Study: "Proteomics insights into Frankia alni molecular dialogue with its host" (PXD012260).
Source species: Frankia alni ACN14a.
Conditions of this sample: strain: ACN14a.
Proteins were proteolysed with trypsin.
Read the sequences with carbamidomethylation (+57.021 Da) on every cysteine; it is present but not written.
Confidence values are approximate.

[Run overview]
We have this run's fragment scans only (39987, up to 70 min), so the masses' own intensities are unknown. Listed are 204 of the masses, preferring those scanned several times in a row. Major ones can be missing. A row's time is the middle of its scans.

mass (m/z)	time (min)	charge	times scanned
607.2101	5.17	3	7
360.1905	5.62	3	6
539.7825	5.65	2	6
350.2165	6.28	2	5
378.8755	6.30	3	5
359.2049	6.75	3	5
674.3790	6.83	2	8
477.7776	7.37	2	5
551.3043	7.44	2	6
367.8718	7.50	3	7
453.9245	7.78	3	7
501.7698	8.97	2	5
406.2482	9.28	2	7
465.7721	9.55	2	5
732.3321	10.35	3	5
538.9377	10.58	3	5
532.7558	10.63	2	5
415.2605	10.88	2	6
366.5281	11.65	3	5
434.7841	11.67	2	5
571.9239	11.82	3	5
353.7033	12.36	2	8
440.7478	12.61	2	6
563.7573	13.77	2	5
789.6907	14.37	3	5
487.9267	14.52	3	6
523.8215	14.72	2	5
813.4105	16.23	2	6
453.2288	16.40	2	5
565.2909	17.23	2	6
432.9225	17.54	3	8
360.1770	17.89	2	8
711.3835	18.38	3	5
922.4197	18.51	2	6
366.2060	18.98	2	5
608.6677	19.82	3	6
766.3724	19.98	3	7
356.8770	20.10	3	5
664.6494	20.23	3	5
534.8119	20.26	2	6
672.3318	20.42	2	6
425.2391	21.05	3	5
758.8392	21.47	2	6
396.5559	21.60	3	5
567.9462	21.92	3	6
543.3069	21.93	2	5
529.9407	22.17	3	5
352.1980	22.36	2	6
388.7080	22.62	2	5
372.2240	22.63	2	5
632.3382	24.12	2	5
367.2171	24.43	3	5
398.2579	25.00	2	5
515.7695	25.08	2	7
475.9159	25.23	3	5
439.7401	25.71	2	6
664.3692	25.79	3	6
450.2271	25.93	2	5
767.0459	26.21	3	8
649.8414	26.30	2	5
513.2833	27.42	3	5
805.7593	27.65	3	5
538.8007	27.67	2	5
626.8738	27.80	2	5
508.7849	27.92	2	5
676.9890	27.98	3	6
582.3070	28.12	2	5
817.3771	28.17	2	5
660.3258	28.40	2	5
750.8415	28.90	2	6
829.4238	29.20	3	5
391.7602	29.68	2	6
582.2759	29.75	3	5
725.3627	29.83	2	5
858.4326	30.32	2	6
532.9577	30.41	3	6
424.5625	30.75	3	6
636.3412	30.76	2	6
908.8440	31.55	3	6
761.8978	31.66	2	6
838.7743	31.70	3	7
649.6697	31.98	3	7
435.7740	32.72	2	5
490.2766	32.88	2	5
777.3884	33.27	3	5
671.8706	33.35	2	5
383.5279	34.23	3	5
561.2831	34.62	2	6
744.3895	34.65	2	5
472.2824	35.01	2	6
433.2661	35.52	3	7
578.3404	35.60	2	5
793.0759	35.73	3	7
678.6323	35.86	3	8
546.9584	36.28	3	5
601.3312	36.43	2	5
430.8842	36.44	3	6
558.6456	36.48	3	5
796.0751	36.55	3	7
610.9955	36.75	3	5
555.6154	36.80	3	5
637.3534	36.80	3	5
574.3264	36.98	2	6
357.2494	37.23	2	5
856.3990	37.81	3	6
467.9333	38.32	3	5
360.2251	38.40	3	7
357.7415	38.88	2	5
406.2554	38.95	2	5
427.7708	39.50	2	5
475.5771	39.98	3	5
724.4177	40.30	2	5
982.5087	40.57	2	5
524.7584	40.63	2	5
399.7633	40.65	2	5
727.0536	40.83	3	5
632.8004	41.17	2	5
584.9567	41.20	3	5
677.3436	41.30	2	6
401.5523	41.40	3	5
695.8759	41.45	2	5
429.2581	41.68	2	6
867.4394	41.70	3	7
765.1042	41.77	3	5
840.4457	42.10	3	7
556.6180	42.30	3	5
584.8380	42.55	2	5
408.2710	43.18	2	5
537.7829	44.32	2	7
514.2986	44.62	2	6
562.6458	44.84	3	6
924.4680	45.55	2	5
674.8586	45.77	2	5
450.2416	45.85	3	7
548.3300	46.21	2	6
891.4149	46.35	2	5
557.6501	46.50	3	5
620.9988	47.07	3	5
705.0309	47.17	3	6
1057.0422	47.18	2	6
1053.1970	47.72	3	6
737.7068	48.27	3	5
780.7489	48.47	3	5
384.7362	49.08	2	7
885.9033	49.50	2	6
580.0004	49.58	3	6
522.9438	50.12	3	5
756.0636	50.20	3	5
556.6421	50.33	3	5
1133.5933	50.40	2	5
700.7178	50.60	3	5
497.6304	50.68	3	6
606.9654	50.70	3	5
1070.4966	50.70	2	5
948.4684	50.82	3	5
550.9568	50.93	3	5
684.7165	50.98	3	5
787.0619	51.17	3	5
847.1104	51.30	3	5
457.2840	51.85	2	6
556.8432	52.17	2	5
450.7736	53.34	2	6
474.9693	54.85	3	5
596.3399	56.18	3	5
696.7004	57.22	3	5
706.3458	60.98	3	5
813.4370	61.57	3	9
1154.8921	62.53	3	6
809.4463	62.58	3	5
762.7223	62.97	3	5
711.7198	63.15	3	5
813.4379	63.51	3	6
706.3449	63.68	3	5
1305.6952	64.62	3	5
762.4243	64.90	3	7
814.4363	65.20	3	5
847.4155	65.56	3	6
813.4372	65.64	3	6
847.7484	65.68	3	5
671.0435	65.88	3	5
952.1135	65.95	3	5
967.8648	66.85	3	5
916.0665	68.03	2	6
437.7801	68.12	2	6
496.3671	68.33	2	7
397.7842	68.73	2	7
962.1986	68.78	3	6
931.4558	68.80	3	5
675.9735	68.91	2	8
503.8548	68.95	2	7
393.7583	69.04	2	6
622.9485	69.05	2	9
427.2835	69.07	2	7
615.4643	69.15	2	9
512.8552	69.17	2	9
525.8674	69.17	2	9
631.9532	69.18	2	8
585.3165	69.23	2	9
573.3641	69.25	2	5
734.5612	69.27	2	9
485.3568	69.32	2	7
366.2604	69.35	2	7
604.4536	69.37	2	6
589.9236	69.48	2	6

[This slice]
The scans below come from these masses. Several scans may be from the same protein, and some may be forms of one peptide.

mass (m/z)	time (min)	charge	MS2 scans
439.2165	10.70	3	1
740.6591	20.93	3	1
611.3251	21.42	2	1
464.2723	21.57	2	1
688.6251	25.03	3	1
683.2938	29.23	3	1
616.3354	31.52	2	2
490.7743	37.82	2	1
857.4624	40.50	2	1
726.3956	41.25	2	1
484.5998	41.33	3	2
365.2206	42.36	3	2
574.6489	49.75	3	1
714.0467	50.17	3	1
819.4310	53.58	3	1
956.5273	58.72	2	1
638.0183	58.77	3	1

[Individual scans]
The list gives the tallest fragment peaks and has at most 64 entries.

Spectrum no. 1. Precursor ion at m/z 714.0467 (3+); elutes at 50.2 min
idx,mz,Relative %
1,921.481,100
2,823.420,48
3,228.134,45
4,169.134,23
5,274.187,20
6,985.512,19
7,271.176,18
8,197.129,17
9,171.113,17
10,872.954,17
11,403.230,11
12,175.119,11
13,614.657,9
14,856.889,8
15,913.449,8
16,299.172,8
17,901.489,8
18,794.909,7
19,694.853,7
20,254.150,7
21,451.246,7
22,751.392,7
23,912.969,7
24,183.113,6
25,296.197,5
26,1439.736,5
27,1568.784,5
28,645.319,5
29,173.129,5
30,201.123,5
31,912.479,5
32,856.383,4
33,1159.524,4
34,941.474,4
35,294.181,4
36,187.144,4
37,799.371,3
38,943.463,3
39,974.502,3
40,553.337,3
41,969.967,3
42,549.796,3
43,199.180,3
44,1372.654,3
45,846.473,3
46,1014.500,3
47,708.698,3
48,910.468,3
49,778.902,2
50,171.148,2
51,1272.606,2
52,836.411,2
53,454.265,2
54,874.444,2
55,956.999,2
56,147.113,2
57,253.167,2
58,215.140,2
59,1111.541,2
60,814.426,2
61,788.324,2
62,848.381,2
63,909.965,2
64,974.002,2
Proposed peptide: GLGAPVGSLVICDAGRVDEVR, 99%
Protein: L-allo-threonine aldolase, PLP-dependent (itaE, Q0RTN8)
Labelled peaks:
169.134 → PV-CO internal
171.113 → b(2)
173.129 → SL-CO internal
175.119 → y(1)
183.113 → SL-H2O internal
197.129 → PV internal
201.123 → SL internal
228.134 → b(3)
254.150 → PVG internal
271.176 → a(4)
274.187 → y(2)
299.172 → b(4)
403.230 → y(3)
451.246 → y(8)++
454.265 → PVGSL internal
553.337 → PVGSLV internal
645.319 → y(11)++
694.853 → y(12)++
751.392 → y(13)++
794.909 → y(14)++
823.420 → y(15)++
872.954 → y(16)++
901.489 → y(8)
912.479 → y(17)-H2O++
912.969 → y(17)-NH3++
921.481 → y(17)++
956.999 → y(18)++
974.502 → b(20)-H2O++
985.512 → y(19)++
1159.524 → y(10)-NH3
1272.606 → y(11)-NH3

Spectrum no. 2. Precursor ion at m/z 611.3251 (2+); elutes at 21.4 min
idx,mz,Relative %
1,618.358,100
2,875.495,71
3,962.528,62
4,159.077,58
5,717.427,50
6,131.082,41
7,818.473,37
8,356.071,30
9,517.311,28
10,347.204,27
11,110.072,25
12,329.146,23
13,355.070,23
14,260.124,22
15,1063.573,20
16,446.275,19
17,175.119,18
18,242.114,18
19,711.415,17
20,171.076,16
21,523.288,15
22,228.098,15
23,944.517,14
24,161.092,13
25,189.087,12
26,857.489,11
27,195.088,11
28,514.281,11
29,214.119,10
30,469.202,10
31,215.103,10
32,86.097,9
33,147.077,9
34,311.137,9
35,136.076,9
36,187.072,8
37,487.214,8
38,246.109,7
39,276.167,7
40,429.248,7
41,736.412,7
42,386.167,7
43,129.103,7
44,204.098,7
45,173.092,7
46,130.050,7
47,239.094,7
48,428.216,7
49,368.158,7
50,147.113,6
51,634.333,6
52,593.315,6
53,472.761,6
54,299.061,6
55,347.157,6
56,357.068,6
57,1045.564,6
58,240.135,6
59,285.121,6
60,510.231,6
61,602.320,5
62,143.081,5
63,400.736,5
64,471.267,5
Proposed peptide: SATSGTVTAVATR, 99%
Protein: Thioesterase domain-containing protein (FRAAL4615, Q0RGX9)
Labelled peaks:
131.082 → a(2)
159.077 → b(2)
161.092 → TS-CO internal
171.076 → TS-H2O internal
173.092 → AT internal
175.119 → y(1)
189.087 → TS internal
228.098 → TSG-H2O internal
242.114 → b(3)-H2O
246.109 → TSG internal
260.124 → b(3)
276.167 → y(2)
329.146 → b(4)-H2O
347.157 → b(4)
347.204 → y(3)
386.167 → b(5)-H2O
400.736 → y(8)-H2O++
429.248 → y(4)-NH3
446.275 → y(4)
472.761 → y(10)-H2O++
487.214 → b(6)-H2O
517.311 → y(5)
523.288 → y(11)-H2O++
602.320 → precursor-H2O++
618.358 → y(6)
717.427 → y(7)
818.473 → y(8)
857.489 → y(9)-H2O
875.495 → y(9)
944.517 → y(10)-H2O
962.528 → y(10)
1045.564 → y(11)-H2O
1063.573 → y(11)

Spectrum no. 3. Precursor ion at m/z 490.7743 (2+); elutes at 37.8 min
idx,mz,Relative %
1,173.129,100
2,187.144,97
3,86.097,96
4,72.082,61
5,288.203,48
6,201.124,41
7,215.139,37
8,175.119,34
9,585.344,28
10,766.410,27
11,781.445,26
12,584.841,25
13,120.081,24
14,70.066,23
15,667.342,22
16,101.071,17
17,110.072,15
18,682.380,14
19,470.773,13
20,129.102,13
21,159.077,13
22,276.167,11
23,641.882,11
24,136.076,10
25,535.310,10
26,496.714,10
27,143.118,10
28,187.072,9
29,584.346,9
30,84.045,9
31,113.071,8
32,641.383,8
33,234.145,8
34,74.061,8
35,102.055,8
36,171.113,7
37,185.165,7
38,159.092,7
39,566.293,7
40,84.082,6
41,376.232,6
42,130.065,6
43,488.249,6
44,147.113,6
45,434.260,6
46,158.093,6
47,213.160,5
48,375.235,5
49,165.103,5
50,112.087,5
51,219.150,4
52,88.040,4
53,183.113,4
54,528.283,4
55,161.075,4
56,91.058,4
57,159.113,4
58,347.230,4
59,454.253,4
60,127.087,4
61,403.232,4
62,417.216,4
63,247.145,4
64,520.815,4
Proposed peptide: TLVTYDIR, 99%
Protein: Thioesterase domain-containing protein (FRAAL4615, Q0RGX9)
Labelled peaks:
72.082 → imm. V
74.061 → a(1)
86.097 → imm. L/I
88.040 → imm. D
112.087 → imm. R-NH3
136.076 → imm. Y
158.093 → y(1)-NH3
173.129 → VT-CO internal
175.119 → y(1)
183.113 → VT-H2O internal
185.165 → LV-CO internal
187.144 → a(2)
201.124 → VT internal
213.160 → LV internal
215.139 → b(2)
288.203 → y(2)
403.232 → y(3)
566.293 → y(4)
667.342 → y(5)
766.410 → y(6)

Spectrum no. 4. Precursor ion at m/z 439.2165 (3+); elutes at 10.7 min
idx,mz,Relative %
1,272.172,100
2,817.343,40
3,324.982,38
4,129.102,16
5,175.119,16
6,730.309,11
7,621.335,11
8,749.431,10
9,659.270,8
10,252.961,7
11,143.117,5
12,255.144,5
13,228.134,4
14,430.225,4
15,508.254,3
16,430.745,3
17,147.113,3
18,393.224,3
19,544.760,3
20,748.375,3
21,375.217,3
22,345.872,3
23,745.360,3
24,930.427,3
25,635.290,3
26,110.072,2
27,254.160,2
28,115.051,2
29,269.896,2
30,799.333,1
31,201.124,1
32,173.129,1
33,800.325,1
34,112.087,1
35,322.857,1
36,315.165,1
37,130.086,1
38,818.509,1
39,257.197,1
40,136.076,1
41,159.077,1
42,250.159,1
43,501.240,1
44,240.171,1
Proposed peptide: GGLSAGRNESDPR, 99%
Protein: Thioesterase domain-containing protein (FRAAL4615, Q0RGX9)
Labelled peaks:
112.087 → imm. R-NH3
115.051 → b(2)
159.077 → SA internal
173.129 → LS-CO internal
175.119 → y(1)
201.124 → LS internal
228.134 → b(3)
254.160 → y(2)-H2O
255.144 → y(2)-NH3
272.172 → y(2)
315.165 → b(4)
501.240 → y(9)++
544.760 → y(10)++
930.427 → y(8)

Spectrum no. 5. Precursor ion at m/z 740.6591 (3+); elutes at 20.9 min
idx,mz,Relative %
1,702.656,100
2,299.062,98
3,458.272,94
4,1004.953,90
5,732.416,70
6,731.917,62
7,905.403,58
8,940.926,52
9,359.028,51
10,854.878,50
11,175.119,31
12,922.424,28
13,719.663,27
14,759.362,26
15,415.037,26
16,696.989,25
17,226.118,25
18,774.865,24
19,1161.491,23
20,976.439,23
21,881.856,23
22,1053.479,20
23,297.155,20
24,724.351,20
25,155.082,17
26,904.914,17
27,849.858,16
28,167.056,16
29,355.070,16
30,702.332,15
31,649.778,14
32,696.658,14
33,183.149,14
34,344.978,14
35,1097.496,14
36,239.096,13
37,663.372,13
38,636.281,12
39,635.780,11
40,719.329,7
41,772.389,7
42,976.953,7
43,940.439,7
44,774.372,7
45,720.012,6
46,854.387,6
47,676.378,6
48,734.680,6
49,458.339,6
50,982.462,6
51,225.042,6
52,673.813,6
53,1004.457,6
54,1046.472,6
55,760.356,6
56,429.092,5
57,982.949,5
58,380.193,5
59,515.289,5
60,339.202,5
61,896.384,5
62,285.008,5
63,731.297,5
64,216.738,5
Proposed peptide: RAM[+15.9949]AEAEVGDDHYGEDPSVR, 90%
Protein: L-allo-threonine aldolase, PLP-dependent (itaE, Q0RTN8)
Labelled peaks:
175.119 → y(1)
458.272 → y(4)
636.281 → y(11)-H2O++
649.778 → b(12)++
702.332 → y(6)
719.329 → precursor-CH4SO+++
731.297 → b(13)++
759.362 → y(7)
881.856 → b(16)++
905.403 → y(8)-NH3
922.424 → y(8)
982.462 → b(10)-CH4SO
1046.472 → b(10)
1161.491 → b(11)

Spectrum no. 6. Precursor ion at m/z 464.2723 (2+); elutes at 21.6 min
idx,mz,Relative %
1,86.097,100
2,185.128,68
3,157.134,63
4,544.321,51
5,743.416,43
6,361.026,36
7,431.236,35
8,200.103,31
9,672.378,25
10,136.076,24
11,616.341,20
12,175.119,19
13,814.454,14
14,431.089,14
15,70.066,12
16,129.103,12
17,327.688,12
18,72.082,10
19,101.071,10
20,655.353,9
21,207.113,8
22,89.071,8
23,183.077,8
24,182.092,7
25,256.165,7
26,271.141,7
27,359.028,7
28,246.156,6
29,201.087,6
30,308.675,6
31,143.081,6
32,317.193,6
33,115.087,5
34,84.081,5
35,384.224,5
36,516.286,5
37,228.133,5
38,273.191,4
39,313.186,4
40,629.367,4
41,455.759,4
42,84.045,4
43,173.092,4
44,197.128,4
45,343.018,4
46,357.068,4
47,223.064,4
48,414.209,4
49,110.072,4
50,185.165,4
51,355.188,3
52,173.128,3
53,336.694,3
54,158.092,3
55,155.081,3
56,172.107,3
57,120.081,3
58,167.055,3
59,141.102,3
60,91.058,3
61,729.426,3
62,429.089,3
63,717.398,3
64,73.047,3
Proposed peptide: LAAQINAAR, 99%
Protein: Thioesterase domain-containing protein (FRAAL4615, Q0RGX9)
Labelled peaks:
84.045 → imm. Q-NH3
86.097 → imm. L/I
101.071 → imm. Q
115.087 → AA-CO internal
143.081 → AA internal
157.134 → a(2)
158.092 → y(1)-NH3
172.107 → AQ-CO internal
175.119 → y(1)
185.128 → b(2)
200.103 → AQ internal
228.133 → IN internal
246.156 → y(2)
256.165 → b(3)
271.141 → AAQ internal
313.186 → AQI internal
317.193 → y(3)
336.694 → y(6)++
384.224 → b(4)
414.209 → y(4)-NH3
431.236 → y(4)
455.759 → precursor-NH3++
544.321 → y(5)
655.353 → y(6)-NH3
672.378 → y(6)
743.416 → y(7)
814.454 → y(8)

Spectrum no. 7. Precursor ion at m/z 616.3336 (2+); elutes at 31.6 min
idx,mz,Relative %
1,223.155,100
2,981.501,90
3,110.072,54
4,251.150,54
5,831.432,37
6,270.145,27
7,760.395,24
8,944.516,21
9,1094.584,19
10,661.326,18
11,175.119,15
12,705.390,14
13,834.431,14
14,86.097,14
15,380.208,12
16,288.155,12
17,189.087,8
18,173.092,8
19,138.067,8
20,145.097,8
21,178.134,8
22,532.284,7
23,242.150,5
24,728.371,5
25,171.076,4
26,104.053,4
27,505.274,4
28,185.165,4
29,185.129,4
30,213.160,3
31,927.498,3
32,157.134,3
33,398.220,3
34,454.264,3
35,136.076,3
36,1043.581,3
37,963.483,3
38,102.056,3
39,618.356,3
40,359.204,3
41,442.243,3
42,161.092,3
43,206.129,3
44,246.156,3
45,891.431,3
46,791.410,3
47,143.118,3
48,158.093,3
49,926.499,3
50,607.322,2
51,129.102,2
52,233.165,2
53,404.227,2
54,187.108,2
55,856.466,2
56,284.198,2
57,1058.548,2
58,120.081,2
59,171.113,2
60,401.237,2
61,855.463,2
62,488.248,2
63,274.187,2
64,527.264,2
Proposed peptide: TSVLAVENTAAR, 99%
Protein: L-allo-threonine aldolase, PLP-dependent (itaE, Q0RTN8)
Labelled peaks:
86.097 → imm. L/I
102.056 → imm. E
158.093 → y(1)-NH3
161.092 → a(2)
171.076 → b(2)-H2O
175.119 → y(1)
189.087 → b(2)
246.156 → y(2)
270.145 → b(3)-H2O
284.198 → VLA internal
288.155 → b(3)
401.237 → b(4)
454.264 → b(5)-H2O
532.284 → y(5)
661.326 → y(6)
760.395 → y(7)
831.432 → y(8)
926.499 → y(9)-H2O
927.498 → y(9)-NH3
944.516 → y(9)
1043.581 → y(10)

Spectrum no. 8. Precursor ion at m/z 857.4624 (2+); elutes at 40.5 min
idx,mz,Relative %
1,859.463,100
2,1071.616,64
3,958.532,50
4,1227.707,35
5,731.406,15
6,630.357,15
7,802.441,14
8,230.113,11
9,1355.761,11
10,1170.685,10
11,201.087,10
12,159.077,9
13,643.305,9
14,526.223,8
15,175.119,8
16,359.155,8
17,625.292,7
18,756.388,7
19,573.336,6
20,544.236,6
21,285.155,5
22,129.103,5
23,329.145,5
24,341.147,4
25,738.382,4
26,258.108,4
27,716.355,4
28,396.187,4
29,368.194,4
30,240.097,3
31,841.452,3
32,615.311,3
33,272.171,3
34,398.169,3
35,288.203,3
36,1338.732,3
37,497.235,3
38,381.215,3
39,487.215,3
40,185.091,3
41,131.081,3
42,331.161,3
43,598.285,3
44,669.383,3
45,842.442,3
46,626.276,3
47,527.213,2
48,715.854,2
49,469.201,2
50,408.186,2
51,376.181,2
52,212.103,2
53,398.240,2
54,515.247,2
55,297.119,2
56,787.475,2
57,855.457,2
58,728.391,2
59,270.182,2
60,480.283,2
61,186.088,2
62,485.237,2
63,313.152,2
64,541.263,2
Proposed peptide: SAAEQGVLVGATGPSTLR, 99%
Protein: L-allo-threonine aldolase, PLP-dependent (itaE, Q0RTN8)
Labelled peaks:
131.081 → a(2)
159.077 → b(2)
175.119 → y(1)
185.091 → PS internal
186.088 → QG internal
201.087 → AE internal
212.103 → b(3)-H2O
230.113 → b(3)
240.097 → EQ-H2O internal
258.108 → EQ internal
270.182 → GVL internal
285.155 → QGV internal
288.203 → y(2)
329.145 → AEQ internal
331.161 → a(4)
341.147 → b(4)-H2O
359.155 → b(4)
398.240 → QGVL internal
469.201 → b(5)-H2O
487.215 → b(5)
526.223 → b(6)-H2O
527.213 → b(6)-NH3
544.236 → b(6)
573.336 → y(5)
615.311 → a(7)
625.292 → b(7)-H2O
626.276 → b(7)-NH3
630.357 → y(6)
643.305 → b(7)
669.383 → y(14)-H2O++
728.391 → a(8)
731.406 → y(7)
738.382 → b(8)-H2O
756.388 → b(8)
802.441 → y(8)
841.452 → y(9)-H2O
842.442 → y(9)-NH3
855.457 → b(9)
859.463 → y(9)
958.532 → y(10)
1071.616 → y(11)
1170.685 → y(12)
1227.707 → y(13)
1338.732 → y(14)-NH3
1355.761 → y(14)

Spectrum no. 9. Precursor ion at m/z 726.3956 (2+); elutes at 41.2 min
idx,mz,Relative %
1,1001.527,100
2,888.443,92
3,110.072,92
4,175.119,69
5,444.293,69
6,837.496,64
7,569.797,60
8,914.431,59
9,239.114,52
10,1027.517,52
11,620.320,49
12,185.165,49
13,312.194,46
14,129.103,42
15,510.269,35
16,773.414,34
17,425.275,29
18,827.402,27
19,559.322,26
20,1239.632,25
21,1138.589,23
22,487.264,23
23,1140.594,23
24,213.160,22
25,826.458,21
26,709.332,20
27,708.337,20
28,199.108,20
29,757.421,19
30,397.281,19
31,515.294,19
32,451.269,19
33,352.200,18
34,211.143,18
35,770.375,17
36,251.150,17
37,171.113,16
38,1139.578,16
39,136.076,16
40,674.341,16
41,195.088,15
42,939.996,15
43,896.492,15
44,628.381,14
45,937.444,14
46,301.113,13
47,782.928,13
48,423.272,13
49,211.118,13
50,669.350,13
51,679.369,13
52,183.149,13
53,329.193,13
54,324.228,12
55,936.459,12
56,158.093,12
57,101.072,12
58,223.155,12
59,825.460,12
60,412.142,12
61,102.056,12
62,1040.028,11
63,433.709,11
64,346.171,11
Proposed peptide: IVTHLDVDDVGIR, 99%
Protein: L-allo-threonine aldolase, PLP-dependent (itaE, Q0RTN8)
Labelled peaks:
110.072 → imm. H
158.093 → y(1)-NH3
171.113 → GI internal
175.119 → y(1)
185.165 → a(2)
211.118 → TH-CO internal
213.160 → b(2)
223.155 → HL-CO internal
239.114 → TH internal
251.150 → HL internal
352.200 → THL internal
423.272 → a(4)
444.293 → y(4)
451.269 → b(4)
559.322 → y(5)
569.797 → y(10)++
620.320 → y(11)++
674.341 → y(6)
773.414 → y(7)
888.443 → y(8)
1001.527 → y(9)
1138.589 → y(10)
1239.632 → y(11)

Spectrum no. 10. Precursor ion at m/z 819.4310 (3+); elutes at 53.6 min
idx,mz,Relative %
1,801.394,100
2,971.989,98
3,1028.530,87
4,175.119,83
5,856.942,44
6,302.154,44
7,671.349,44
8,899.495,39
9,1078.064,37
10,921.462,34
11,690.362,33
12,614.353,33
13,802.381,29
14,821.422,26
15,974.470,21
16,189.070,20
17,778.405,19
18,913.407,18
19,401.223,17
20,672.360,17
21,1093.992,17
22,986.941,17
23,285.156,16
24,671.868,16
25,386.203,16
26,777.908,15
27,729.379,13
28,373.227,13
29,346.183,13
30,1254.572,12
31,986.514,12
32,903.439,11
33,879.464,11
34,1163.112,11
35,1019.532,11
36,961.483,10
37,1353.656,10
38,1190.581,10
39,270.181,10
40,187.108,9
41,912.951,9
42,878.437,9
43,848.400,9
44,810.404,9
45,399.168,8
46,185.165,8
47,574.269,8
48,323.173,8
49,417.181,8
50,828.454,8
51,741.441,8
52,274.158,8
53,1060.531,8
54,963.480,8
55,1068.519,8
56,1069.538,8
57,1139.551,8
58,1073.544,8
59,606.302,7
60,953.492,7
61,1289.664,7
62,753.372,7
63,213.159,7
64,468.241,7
Proposed peptide: MGIVLTEASPDRLVATMPVEGNR, 90%
Protein: Thioesterase domain-containing protein (FRAAL4615, Q0RGX9)
Labelled peaks:
175.119 → y(1)
185.165 → IV-CO internal
189.070 → b(2)
213.159 → IV internal
270.181 → GIV internal
274.158 → a(3)
302.154 → b(3)
346.183 → y(3)
373.227 → a(4)
401.223 → b(4)
671.349 → y(6)
671.868 → y(12)++
729.379 → y(13)++
777.908 → y(14)++
778.405 → y(14)++ isotope
802.381 → y(7)
821.422 → y(15)++
856.942 → y(16)++
903.439 → y(8)
912.951 → y(17)-NH3++
921.462 → y(17)++
963.480 → y(18)-NH3++
971.989 → y(18)++
974.470 → y(9)
1019.532 → y(19)-H2O++
1028.530 → y(19)++
1073.544 → y(10)
1078.064 → y(20)++
1163.112 → y(22)++
Apparently also in the isolation window: QGVVDADSLFGM[+15.9949]NLR, charge 2, m/z 819.40; its peaks: b(3) 285.156, y(5) 606.302, y(6) 753.372, y(8) 953.492, y(9) 1068.519, y(10) 1139.551, y(11) 1254.572, y(12) 1353.656

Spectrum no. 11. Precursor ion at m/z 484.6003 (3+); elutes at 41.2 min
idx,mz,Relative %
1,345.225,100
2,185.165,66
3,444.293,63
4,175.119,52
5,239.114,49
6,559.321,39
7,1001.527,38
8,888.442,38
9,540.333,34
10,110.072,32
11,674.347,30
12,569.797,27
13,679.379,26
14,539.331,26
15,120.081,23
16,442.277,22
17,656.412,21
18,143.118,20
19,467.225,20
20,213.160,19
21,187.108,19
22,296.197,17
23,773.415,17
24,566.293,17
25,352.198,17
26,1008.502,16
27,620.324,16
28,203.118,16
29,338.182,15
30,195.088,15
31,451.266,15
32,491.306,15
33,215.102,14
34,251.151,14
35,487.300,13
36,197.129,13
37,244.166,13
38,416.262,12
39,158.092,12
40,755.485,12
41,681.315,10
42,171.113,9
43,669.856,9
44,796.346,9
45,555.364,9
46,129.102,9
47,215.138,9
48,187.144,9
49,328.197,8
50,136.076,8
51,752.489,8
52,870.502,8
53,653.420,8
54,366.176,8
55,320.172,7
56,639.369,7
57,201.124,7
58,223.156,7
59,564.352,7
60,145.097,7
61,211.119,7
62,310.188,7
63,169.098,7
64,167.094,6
The same neutral mass as scan 9, at another charge and at about the same time. The peaks in common include scan 9's y(4), y(5), y(6), y(7), y(8), y(9), y(10)++ and y(11)++.
Proposed peptide: IVTHLDVDDVGIR, 99%
Protein: L-allo-threonine aldolase, PLP-dependent (itaE, Q0RTN8)
Labelled peaks:
110.072 → imm. H
143.118 → GI-CO internal
158.092 → y(1)-NH3
171.113 → GI internal
175.119 → y(1)
185.165 → a(2)
201.124 → VT internal
211.119 → TH-CO internal
213.160 → b(2)
223.156 → HL-CO internal
239.114 → TH internal
251.151 → HL internal
296.197 → b(3)-H2O
320.172 → VTH-H2O internal
328.197 → y(3)-NH3
338.182 → VTH internal
345.225 → y(3)
352.198 → THL internal
366.176 → HLD internal
444.293 → y(4)
451.266 → b(4)
467.225 → THLD internal
559.321 → y(5)
564.352 → b(5)
569.797 → y(10)++
620.324 → y(11)++
669.856 → y(12)++
674.347 → y(6)
679.379 → b(6)
773.415 → y(7)
888.442 → y(8)
1001.527 → y(9)
1008.502 → b(9)
Apparently also in the isolation window: VDVTLPVAR, charge 2, m/z 485.29; its peaks: b(2) 215.102, y(4) 442.277, y(5) 555.364, y(6) 656.412, y(8) 870.502

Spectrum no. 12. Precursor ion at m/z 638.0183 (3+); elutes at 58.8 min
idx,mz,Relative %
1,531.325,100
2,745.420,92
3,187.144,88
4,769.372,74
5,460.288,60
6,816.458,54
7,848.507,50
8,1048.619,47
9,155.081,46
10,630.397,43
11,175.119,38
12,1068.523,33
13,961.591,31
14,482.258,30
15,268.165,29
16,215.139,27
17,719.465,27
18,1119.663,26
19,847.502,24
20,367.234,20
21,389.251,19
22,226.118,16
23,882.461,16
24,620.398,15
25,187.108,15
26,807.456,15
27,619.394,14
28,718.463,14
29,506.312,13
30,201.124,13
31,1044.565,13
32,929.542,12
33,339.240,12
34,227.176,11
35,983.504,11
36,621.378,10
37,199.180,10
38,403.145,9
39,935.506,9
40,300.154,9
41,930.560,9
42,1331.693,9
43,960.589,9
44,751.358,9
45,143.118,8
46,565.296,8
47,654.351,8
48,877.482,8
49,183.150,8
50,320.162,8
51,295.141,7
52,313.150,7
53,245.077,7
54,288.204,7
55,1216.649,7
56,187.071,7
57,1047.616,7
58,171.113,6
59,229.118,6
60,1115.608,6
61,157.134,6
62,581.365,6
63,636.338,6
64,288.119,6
Proposed peptide: TLPGLVDTADLADVAATIR, 99%
Protein: L-allo-threonine aldolase, PLP-dependent (itaE, Q0RTN8)
Labelled peaks:
143.118 → GL-CO internal
171.113 → GL internal
175.119 → y(1)
187.071 → AD internal
187.144 → a(2)
201.124 → DL-CO internal
215.139 → b(2)
229.118 → DL internal
268.165 → LPG internal
288.119 → DTA internal
288.204 → y(2)
300.154 → ADL internal
367.234 → PGLV internal
389.251 → y(3)
403.145 → DTAD internal
460.288 → y(4)
482.258 → PGLVD internal
531.325 → y(5)
581.365 → b(6)
630.397 → y(6)
745.420 → y(7)
816.458 → y(8)
929.542 → y(9)
983.504 → b(10)
1044.565 → y(10)
1115.608 → y(11)
1216.649 → y(12)
1331.693 → y(13)
Apparently also in the isolation window: GPASLEVLALFR, charge 2, m/z 636.87; its peaks: b(2) 155.081, b(3) 226.118, b(4) 313.150, y(4) 506.312, y(5) 619.394, b(7) 654.351, y(6) 718.463, y(7) 847.502, y(8) 960.589, y(9) 1047.616

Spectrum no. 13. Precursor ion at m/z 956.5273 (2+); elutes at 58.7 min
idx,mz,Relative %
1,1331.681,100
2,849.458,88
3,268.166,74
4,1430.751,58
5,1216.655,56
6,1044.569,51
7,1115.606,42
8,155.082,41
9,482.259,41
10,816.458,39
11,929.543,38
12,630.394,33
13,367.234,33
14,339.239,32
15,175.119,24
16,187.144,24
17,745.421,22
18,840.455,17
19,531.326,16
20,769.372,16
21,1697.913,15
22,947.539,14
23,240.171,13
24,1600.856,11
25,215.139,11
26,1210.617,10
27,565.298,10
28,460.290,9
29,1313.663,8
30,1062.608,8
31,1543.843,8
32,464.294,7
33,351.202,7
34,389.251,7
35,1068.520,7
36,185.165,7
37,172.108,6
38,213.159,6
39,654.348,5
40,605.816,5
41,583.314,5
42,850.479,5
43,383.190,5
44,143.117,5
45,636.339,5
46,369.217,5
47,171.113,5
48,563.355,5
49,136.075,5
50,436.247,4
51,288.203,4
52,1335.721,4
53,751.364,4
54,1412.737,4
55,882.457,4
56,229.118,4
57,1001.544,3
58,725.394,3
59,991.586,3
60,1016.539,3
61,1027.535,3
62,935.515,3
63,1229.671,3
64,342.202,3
Same neutral mass as scan 12, in a different charge state and at about the same time. The peaks in common include scan 12's y(6), y(7), y(8), y(9), y(10), y(11), y(12) and y(13).
Proposed peptide: TLPGLVDTADLADVAATIR, 99%
Protein: L-allo-threonine aldolase, PLP-dependent (itaE, Q0RTN8)
Labelled peaks:
143.117 → GL-CO internal
155.082 → PG internal
171.113 → GL internal
175.119 → y(1)
185.165 → LV-CO internal
187.144 → a(2)
213.159 → LV internal
215.139 → b(2)
229.118 → DL internal
268.166 → LPG internal
288.203 → y(2)
351.202 → b(4)-H2O
367.234 → PGLV internal
369.217 → b(4)
389.251 → y(3)
460.290 → y(4)
482.259 → PGLVD internal
531.326 → y(5)
563.355 → b(6)-H2O
583.314 → PGLVDT internal
630.394 → y(6)
745.421 → y(7)
816.458 → y(8)
840.455 → y(17)-H2O++
849.458 → y(17)++
929.543 → y(9)
1027.535 → y(10)-NH3
1044.569 → y(10)
1115.606 → y(11)
1216.655 → y(12)
1313.663 → y(13)-H2O
1331.681 → y(13)
1412.737 → y(14)-H2O
1430.751 → y(14)
1543.843 → y(15)
1600.856 → y(16)
1697.913 → y(17)

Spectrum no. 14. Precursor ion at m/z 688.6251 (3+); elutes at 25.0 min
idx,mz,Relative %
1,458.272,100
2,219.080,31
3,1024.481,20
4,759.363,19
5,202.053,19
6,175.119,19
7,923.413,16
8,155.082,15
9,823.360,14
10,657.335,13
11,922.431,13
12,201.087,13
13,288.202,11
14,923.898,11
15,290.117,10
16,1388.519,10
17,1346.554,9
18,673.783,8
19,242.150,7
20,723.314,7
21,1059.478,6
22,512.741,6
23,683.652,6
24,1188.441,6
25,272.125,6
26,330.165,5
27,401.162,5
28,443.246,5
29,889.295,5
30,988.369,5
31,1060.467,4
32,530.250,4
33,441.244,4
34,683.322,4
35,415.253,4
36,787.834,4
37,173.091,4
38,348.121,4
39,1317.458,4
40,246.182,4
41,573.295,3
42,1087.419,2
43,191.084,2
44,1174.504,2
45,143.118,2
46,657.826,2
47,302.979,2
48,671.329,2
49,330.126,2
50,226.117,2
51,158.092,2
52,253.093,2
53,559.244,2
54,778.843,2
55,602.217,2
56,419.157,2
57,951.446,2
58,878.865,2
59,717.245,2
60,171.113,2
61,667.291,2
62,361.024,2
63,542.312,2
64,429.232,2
Compared with scan 5, the neutral mass is about 156.10 Da lighter. Recurring here: that scan's y(1), y(4), y(7) and y(8).
Proposed peptide: AM[+15.9949]AEAEVGDDHYGEDPSVR, 99%
Protein: L-allo-threonine aldolase, PLP-dependent (itaE, Q0RTN8)
Labelled peaks:
155.082 → b(2)-CH4SO
158.092 → y(1)-NH3
173.091 → AE-CO internal
175.119 → y(1)
191.084 → a(2)
201.087 → AE internal
219.080 → b(2)
226.117 → b(3)-CH4SO
253.093 → DH internal
272.125 → AEA internal
290.117 → b(3)
348.121 → M[+15.9949]AE internal
419.157 → b(4)
441.244 → y(4)-NH3
458.272 → y(4)
530.250 → y(9)++
573.295 → y(5)
667.291 → precursor-CH4SO+++
673.783 → y(12)++
723.314 → y(13)++
759.363 → y(7)
778.843 → y(14)-H2O++
787.834 → y(14)++
823.360 → y(15)++
878.865 → y(16)-H2O++
922.431 → y(8)
923.413 → y(17)++
1059.478 → y(9)
1174.504 → y(10)
1346.554 → y(12)

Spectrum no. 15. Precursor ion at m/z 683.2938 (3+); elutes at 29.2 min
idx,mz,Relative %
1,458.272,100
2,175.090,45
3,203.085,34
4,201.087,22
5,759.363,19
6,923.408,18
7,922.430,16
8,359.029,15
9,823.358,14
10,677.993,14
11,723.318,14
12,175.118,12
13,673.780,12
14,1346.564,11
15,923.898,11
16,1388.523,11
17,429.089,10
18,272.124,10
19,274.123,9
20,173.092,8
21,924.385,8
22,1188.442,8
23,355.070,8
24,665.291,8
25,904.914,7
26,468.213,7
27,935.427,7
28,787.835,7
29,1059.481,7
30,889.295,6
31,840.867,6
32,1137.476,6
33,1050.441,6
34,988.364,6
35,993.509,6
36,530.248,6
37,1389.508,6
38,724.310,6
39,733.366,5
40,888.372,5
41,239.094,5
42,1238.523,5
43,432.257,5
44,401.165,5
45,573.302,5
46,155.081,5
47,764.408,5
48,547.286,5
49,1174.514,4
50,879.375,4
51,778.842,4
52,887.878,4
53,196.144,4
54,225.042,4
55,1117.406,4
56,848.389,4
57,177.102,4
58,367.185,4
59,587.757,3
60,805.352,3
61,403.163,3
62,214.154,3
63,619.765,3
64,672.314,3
Compared with scan 14, the neutral mass is about 15.99 Da lighter. Shared peaks include that scan's y(9), y(9)++, y(10), y(12), y(13)++, y(14)++, y(15)++ and y(17)++. Moved by the same mass: that scan's b(2) to 203.085, b(3) to 274.123, b(4) to 403.163.
Proposed peptide: AMAEAEVGDDHYGEDPSVR, 99%
Protein: L-allo-threonine aldolase, PLP-dependent (itaE, Q0RTN8)
Labelled peaks:
173.092 → AE-CO internal
175.090 → a(2)
175.118 → y(1)
201.087 → AE internal
203.085 → b(2)
272.124 → AEA internal
274.123 → b(3)
401.165 → AEAE internal
403.163 → b(4)
458.272 → y(4)
530.248 → y(9)++
573.302 → y(5)
587.757 → y(10)++
673.780 → b(13)++
723.318 → y(13)++
759.363 → y(7)
778.842 → y(14)-H2O++
787.835 → y(14)++
823.358 → y(15)++
879.375 → y(16)-NH3++
887.878 → y(16)++
888.372 → y(16)++ isotope
922.430 → y(8)
923.408 → y(17)++
1059.481 → y(9)
1174.514 → y(10)
1346.564 → y(12)
Apparently also in the isolation window: QLKAEIETSDSDWDREK, charge 3, m/z 684.00; its peaks: y(3) 432.257, y(4) 547.286, y(5) 733.366, y(6) 848.389, y(7) 935.427, y(9) 1137.476, y(10) 1238.523

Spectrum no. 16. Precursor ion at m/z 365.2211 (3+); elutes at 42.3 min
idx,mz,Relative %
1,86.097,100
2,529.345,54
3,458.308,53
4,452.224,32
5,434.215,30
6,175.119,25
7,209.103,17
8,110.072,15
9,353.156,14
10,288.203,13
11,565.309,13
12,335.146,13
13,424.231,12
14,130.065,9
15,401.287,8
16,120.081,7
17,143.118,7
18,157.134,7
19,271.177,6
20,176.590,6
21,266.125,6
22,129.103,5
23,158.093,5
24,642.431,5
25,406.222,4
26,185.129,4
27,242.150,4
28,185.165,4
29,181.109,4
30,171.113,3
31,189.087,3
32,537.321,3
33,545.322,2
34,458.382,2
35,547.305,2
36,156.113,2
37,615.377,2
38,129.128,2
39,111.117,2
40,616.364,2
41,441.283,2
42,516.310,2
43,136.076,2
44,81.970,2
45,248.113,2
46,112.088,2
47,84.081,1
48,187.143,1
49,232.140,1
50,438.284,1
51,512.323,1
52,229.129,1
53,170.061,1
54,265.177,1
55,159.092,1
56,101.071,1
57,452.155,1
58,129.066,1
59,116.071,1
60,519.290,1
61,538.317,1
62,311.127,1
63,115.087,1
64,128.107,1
Proposed peptide: HAGSVLAGLLR, 99%
Protein: L-allo-threonine aldolase, PLP-dependent (itaE, Q0RTN8)
Labelled peaks:
86.097 → imm. L/I
101.071 → AG-CO internal
110.072 → imm. H
112.088 → imm. R-NH3
129.066 → AG internal
143.118 → GL-CO internal
157.134 → LA-CO internal
158.093 → y(1)-NH3
171.113 → GL internal
175.119 → y(1)
181.109 → a(2)
185.129 → LA internal
209.103 → b(2)
242.150 → LAG internal
248.113 → b(3)-H2O
265.177 → y(5)++
266.125 → b(3)
271.177 → y(2)-NH3
288.203 → y(2)
335.146 → b(4)-H2O
353.156 → b(4)
401.287 → y(3)
424.231 → a(5)
434.215 → b(5)-H2O
441.283 → y(4)-NH3
452.224 → b(5)
458.308 → y(4)
512.323 → y(5)-NH3
529.345 → y(5)
565.309 → b(6)
642.431 → y(6)

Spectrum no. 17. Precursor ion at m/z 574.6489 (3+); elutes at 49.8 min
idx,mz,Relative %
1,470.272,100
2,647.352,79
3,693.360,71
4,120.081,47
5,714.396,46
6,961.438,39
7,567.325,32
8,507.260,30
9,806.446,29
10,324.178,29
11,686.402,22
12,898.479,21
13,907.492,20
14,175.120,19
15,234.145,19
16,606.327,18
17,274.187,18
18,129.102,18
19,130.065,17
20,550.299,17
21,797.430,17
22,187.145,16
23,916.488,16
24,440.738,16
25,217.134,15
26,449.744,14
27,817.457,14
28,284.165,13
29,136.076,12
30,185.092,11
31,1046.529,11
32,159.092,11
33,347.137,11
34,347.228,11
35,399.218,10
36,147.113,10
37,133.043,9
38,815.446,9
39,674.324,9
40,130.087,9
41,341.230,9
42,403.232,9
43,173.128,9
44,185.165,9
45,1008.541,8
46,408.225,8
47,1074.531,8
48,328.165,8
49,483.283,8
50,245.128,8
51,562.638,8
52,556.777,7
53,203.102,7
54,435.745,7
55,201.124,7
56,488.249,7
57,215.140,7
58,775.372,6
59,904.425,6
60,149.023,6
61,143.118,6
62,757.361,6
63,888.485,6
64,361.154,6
Proposed peptide: RLAEPFTTLSVCLSK, 99%
Protein: L-allo-threonine aldolase, PLP-dependent (itaE, Q0RTN8)
Labelled peaks:
120.081 → imm. F
129.102 → y(1)-H2O
130.087 → y(1)-NH3
133.043 → imm. C(cam)
147.113 → y(1)
173.128 → LS-CO internal
185.092 → TT-H2O internal
187.145 → TL-CO internal
201.124 → LS internal
203.102 → TT internal
215.140 → TL internal
234.145 → y(2)
245.128 → y(4)-H2O++
284.165 → b(5)++
341.230 → b(3)
347.137 → SVC internal
347.228 → y(3)
361.154 → CLS internal
399.218 → b(7)-H2O++
408.225 → b(7)++
449.744 → b(8)-H2O++
470.272 → b(4)
507.260 → y(4)
550.299 → b(5)-NH3
567.325 → b(5)
606.327 → y(5)
686.402 → a(6)
693.360 → y(6)
714.396 → b(6)
797.430 → b(7)-H2O
806.446 → y(7)
815.446 → b(7)
898.479 → b(8)-H2O
907.492 → y(8)
916.488 → b(8)
1008.541 → y(9)
Apparently also in the isolation window: TRTEWTEGLPFEVR, charge 3, m/z 574.29; its peaks: y(1) 175.120, y(2) 274.187, y(3) 403.232, b(4) 488.249, y(5) 647.352, b(5) 674.324, b(6) 775.372, y(7) 817.457, b(8) 961.438

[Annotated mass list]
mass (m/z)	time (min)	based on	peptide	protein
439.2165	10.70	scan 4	GGLSAGRNESDPR	Thioesterase domain-containing protein (Q0RGX9)
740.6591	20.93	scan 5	RAM[+15.9949]AEAEVGDDHYGEDPSVR	itaE
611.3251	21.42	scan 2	SATSGTVTAVATR	Thioesterase domain-containing protein (Q0RGX9)
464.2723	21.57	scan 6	LAAQINAAR	Thioesterase domain-containing protein (Q0RGX9)
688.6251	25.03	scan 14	AM[+15.9949]AEAEVGDDHYGEDPSVR	itaE
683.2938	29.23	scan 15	AMAEAEVGDDHYGEDPSVR	itaE
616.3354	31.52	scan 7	TSVLAVENTAAR	itaE
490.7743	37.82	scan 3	TLVTYDIR	Thioesterase domain-containing protein (Q0RGX9)
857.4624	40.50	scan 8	SAAEQGVLVGATGPSTLR	itaE
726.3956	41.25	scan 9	IVTHLDVDDVGIR	itaE
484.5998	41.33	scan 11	IVTHLDVDDVGIR	itaE
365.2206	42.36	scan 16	HAGSVLAGLLR	itaE
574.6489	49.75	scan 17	RLAEPFTTLSVCLSK	itaE
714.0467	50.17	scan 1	GLGAPVGSLVICDAGRVDEVR	itaE
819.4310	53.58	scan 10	MGIVLTEASPDRLVATMPVEGNR	Thioesterase domain-containing protein (Q0RGX9)
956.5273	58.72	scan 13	TLPGLVDTADLADVAATIR	itaE
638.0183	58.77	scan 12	TLPGLVDTADLADVAATIR	itaE

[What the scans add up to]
- Scans 1, 5, 7, 8, 9, 11, 12, 13, 14, 15, 16 and 17: 9 peptides of L-allo-threonine aldolase, PLP-dependent (itaE, Q0RTN8). These scans cover residues 10-29, 94-112, 125-136, 181-216 and 292-333 of its 339 residues.
- Scans 2, 3, 4, 6 and 10: 5 peptides of Thioesterase domain-containing protein (FRAAL4615, Q0RGX9). These scans cover residues 99-107, 114-136, 181-193, 199-206 and 226-238 of its 238 residues.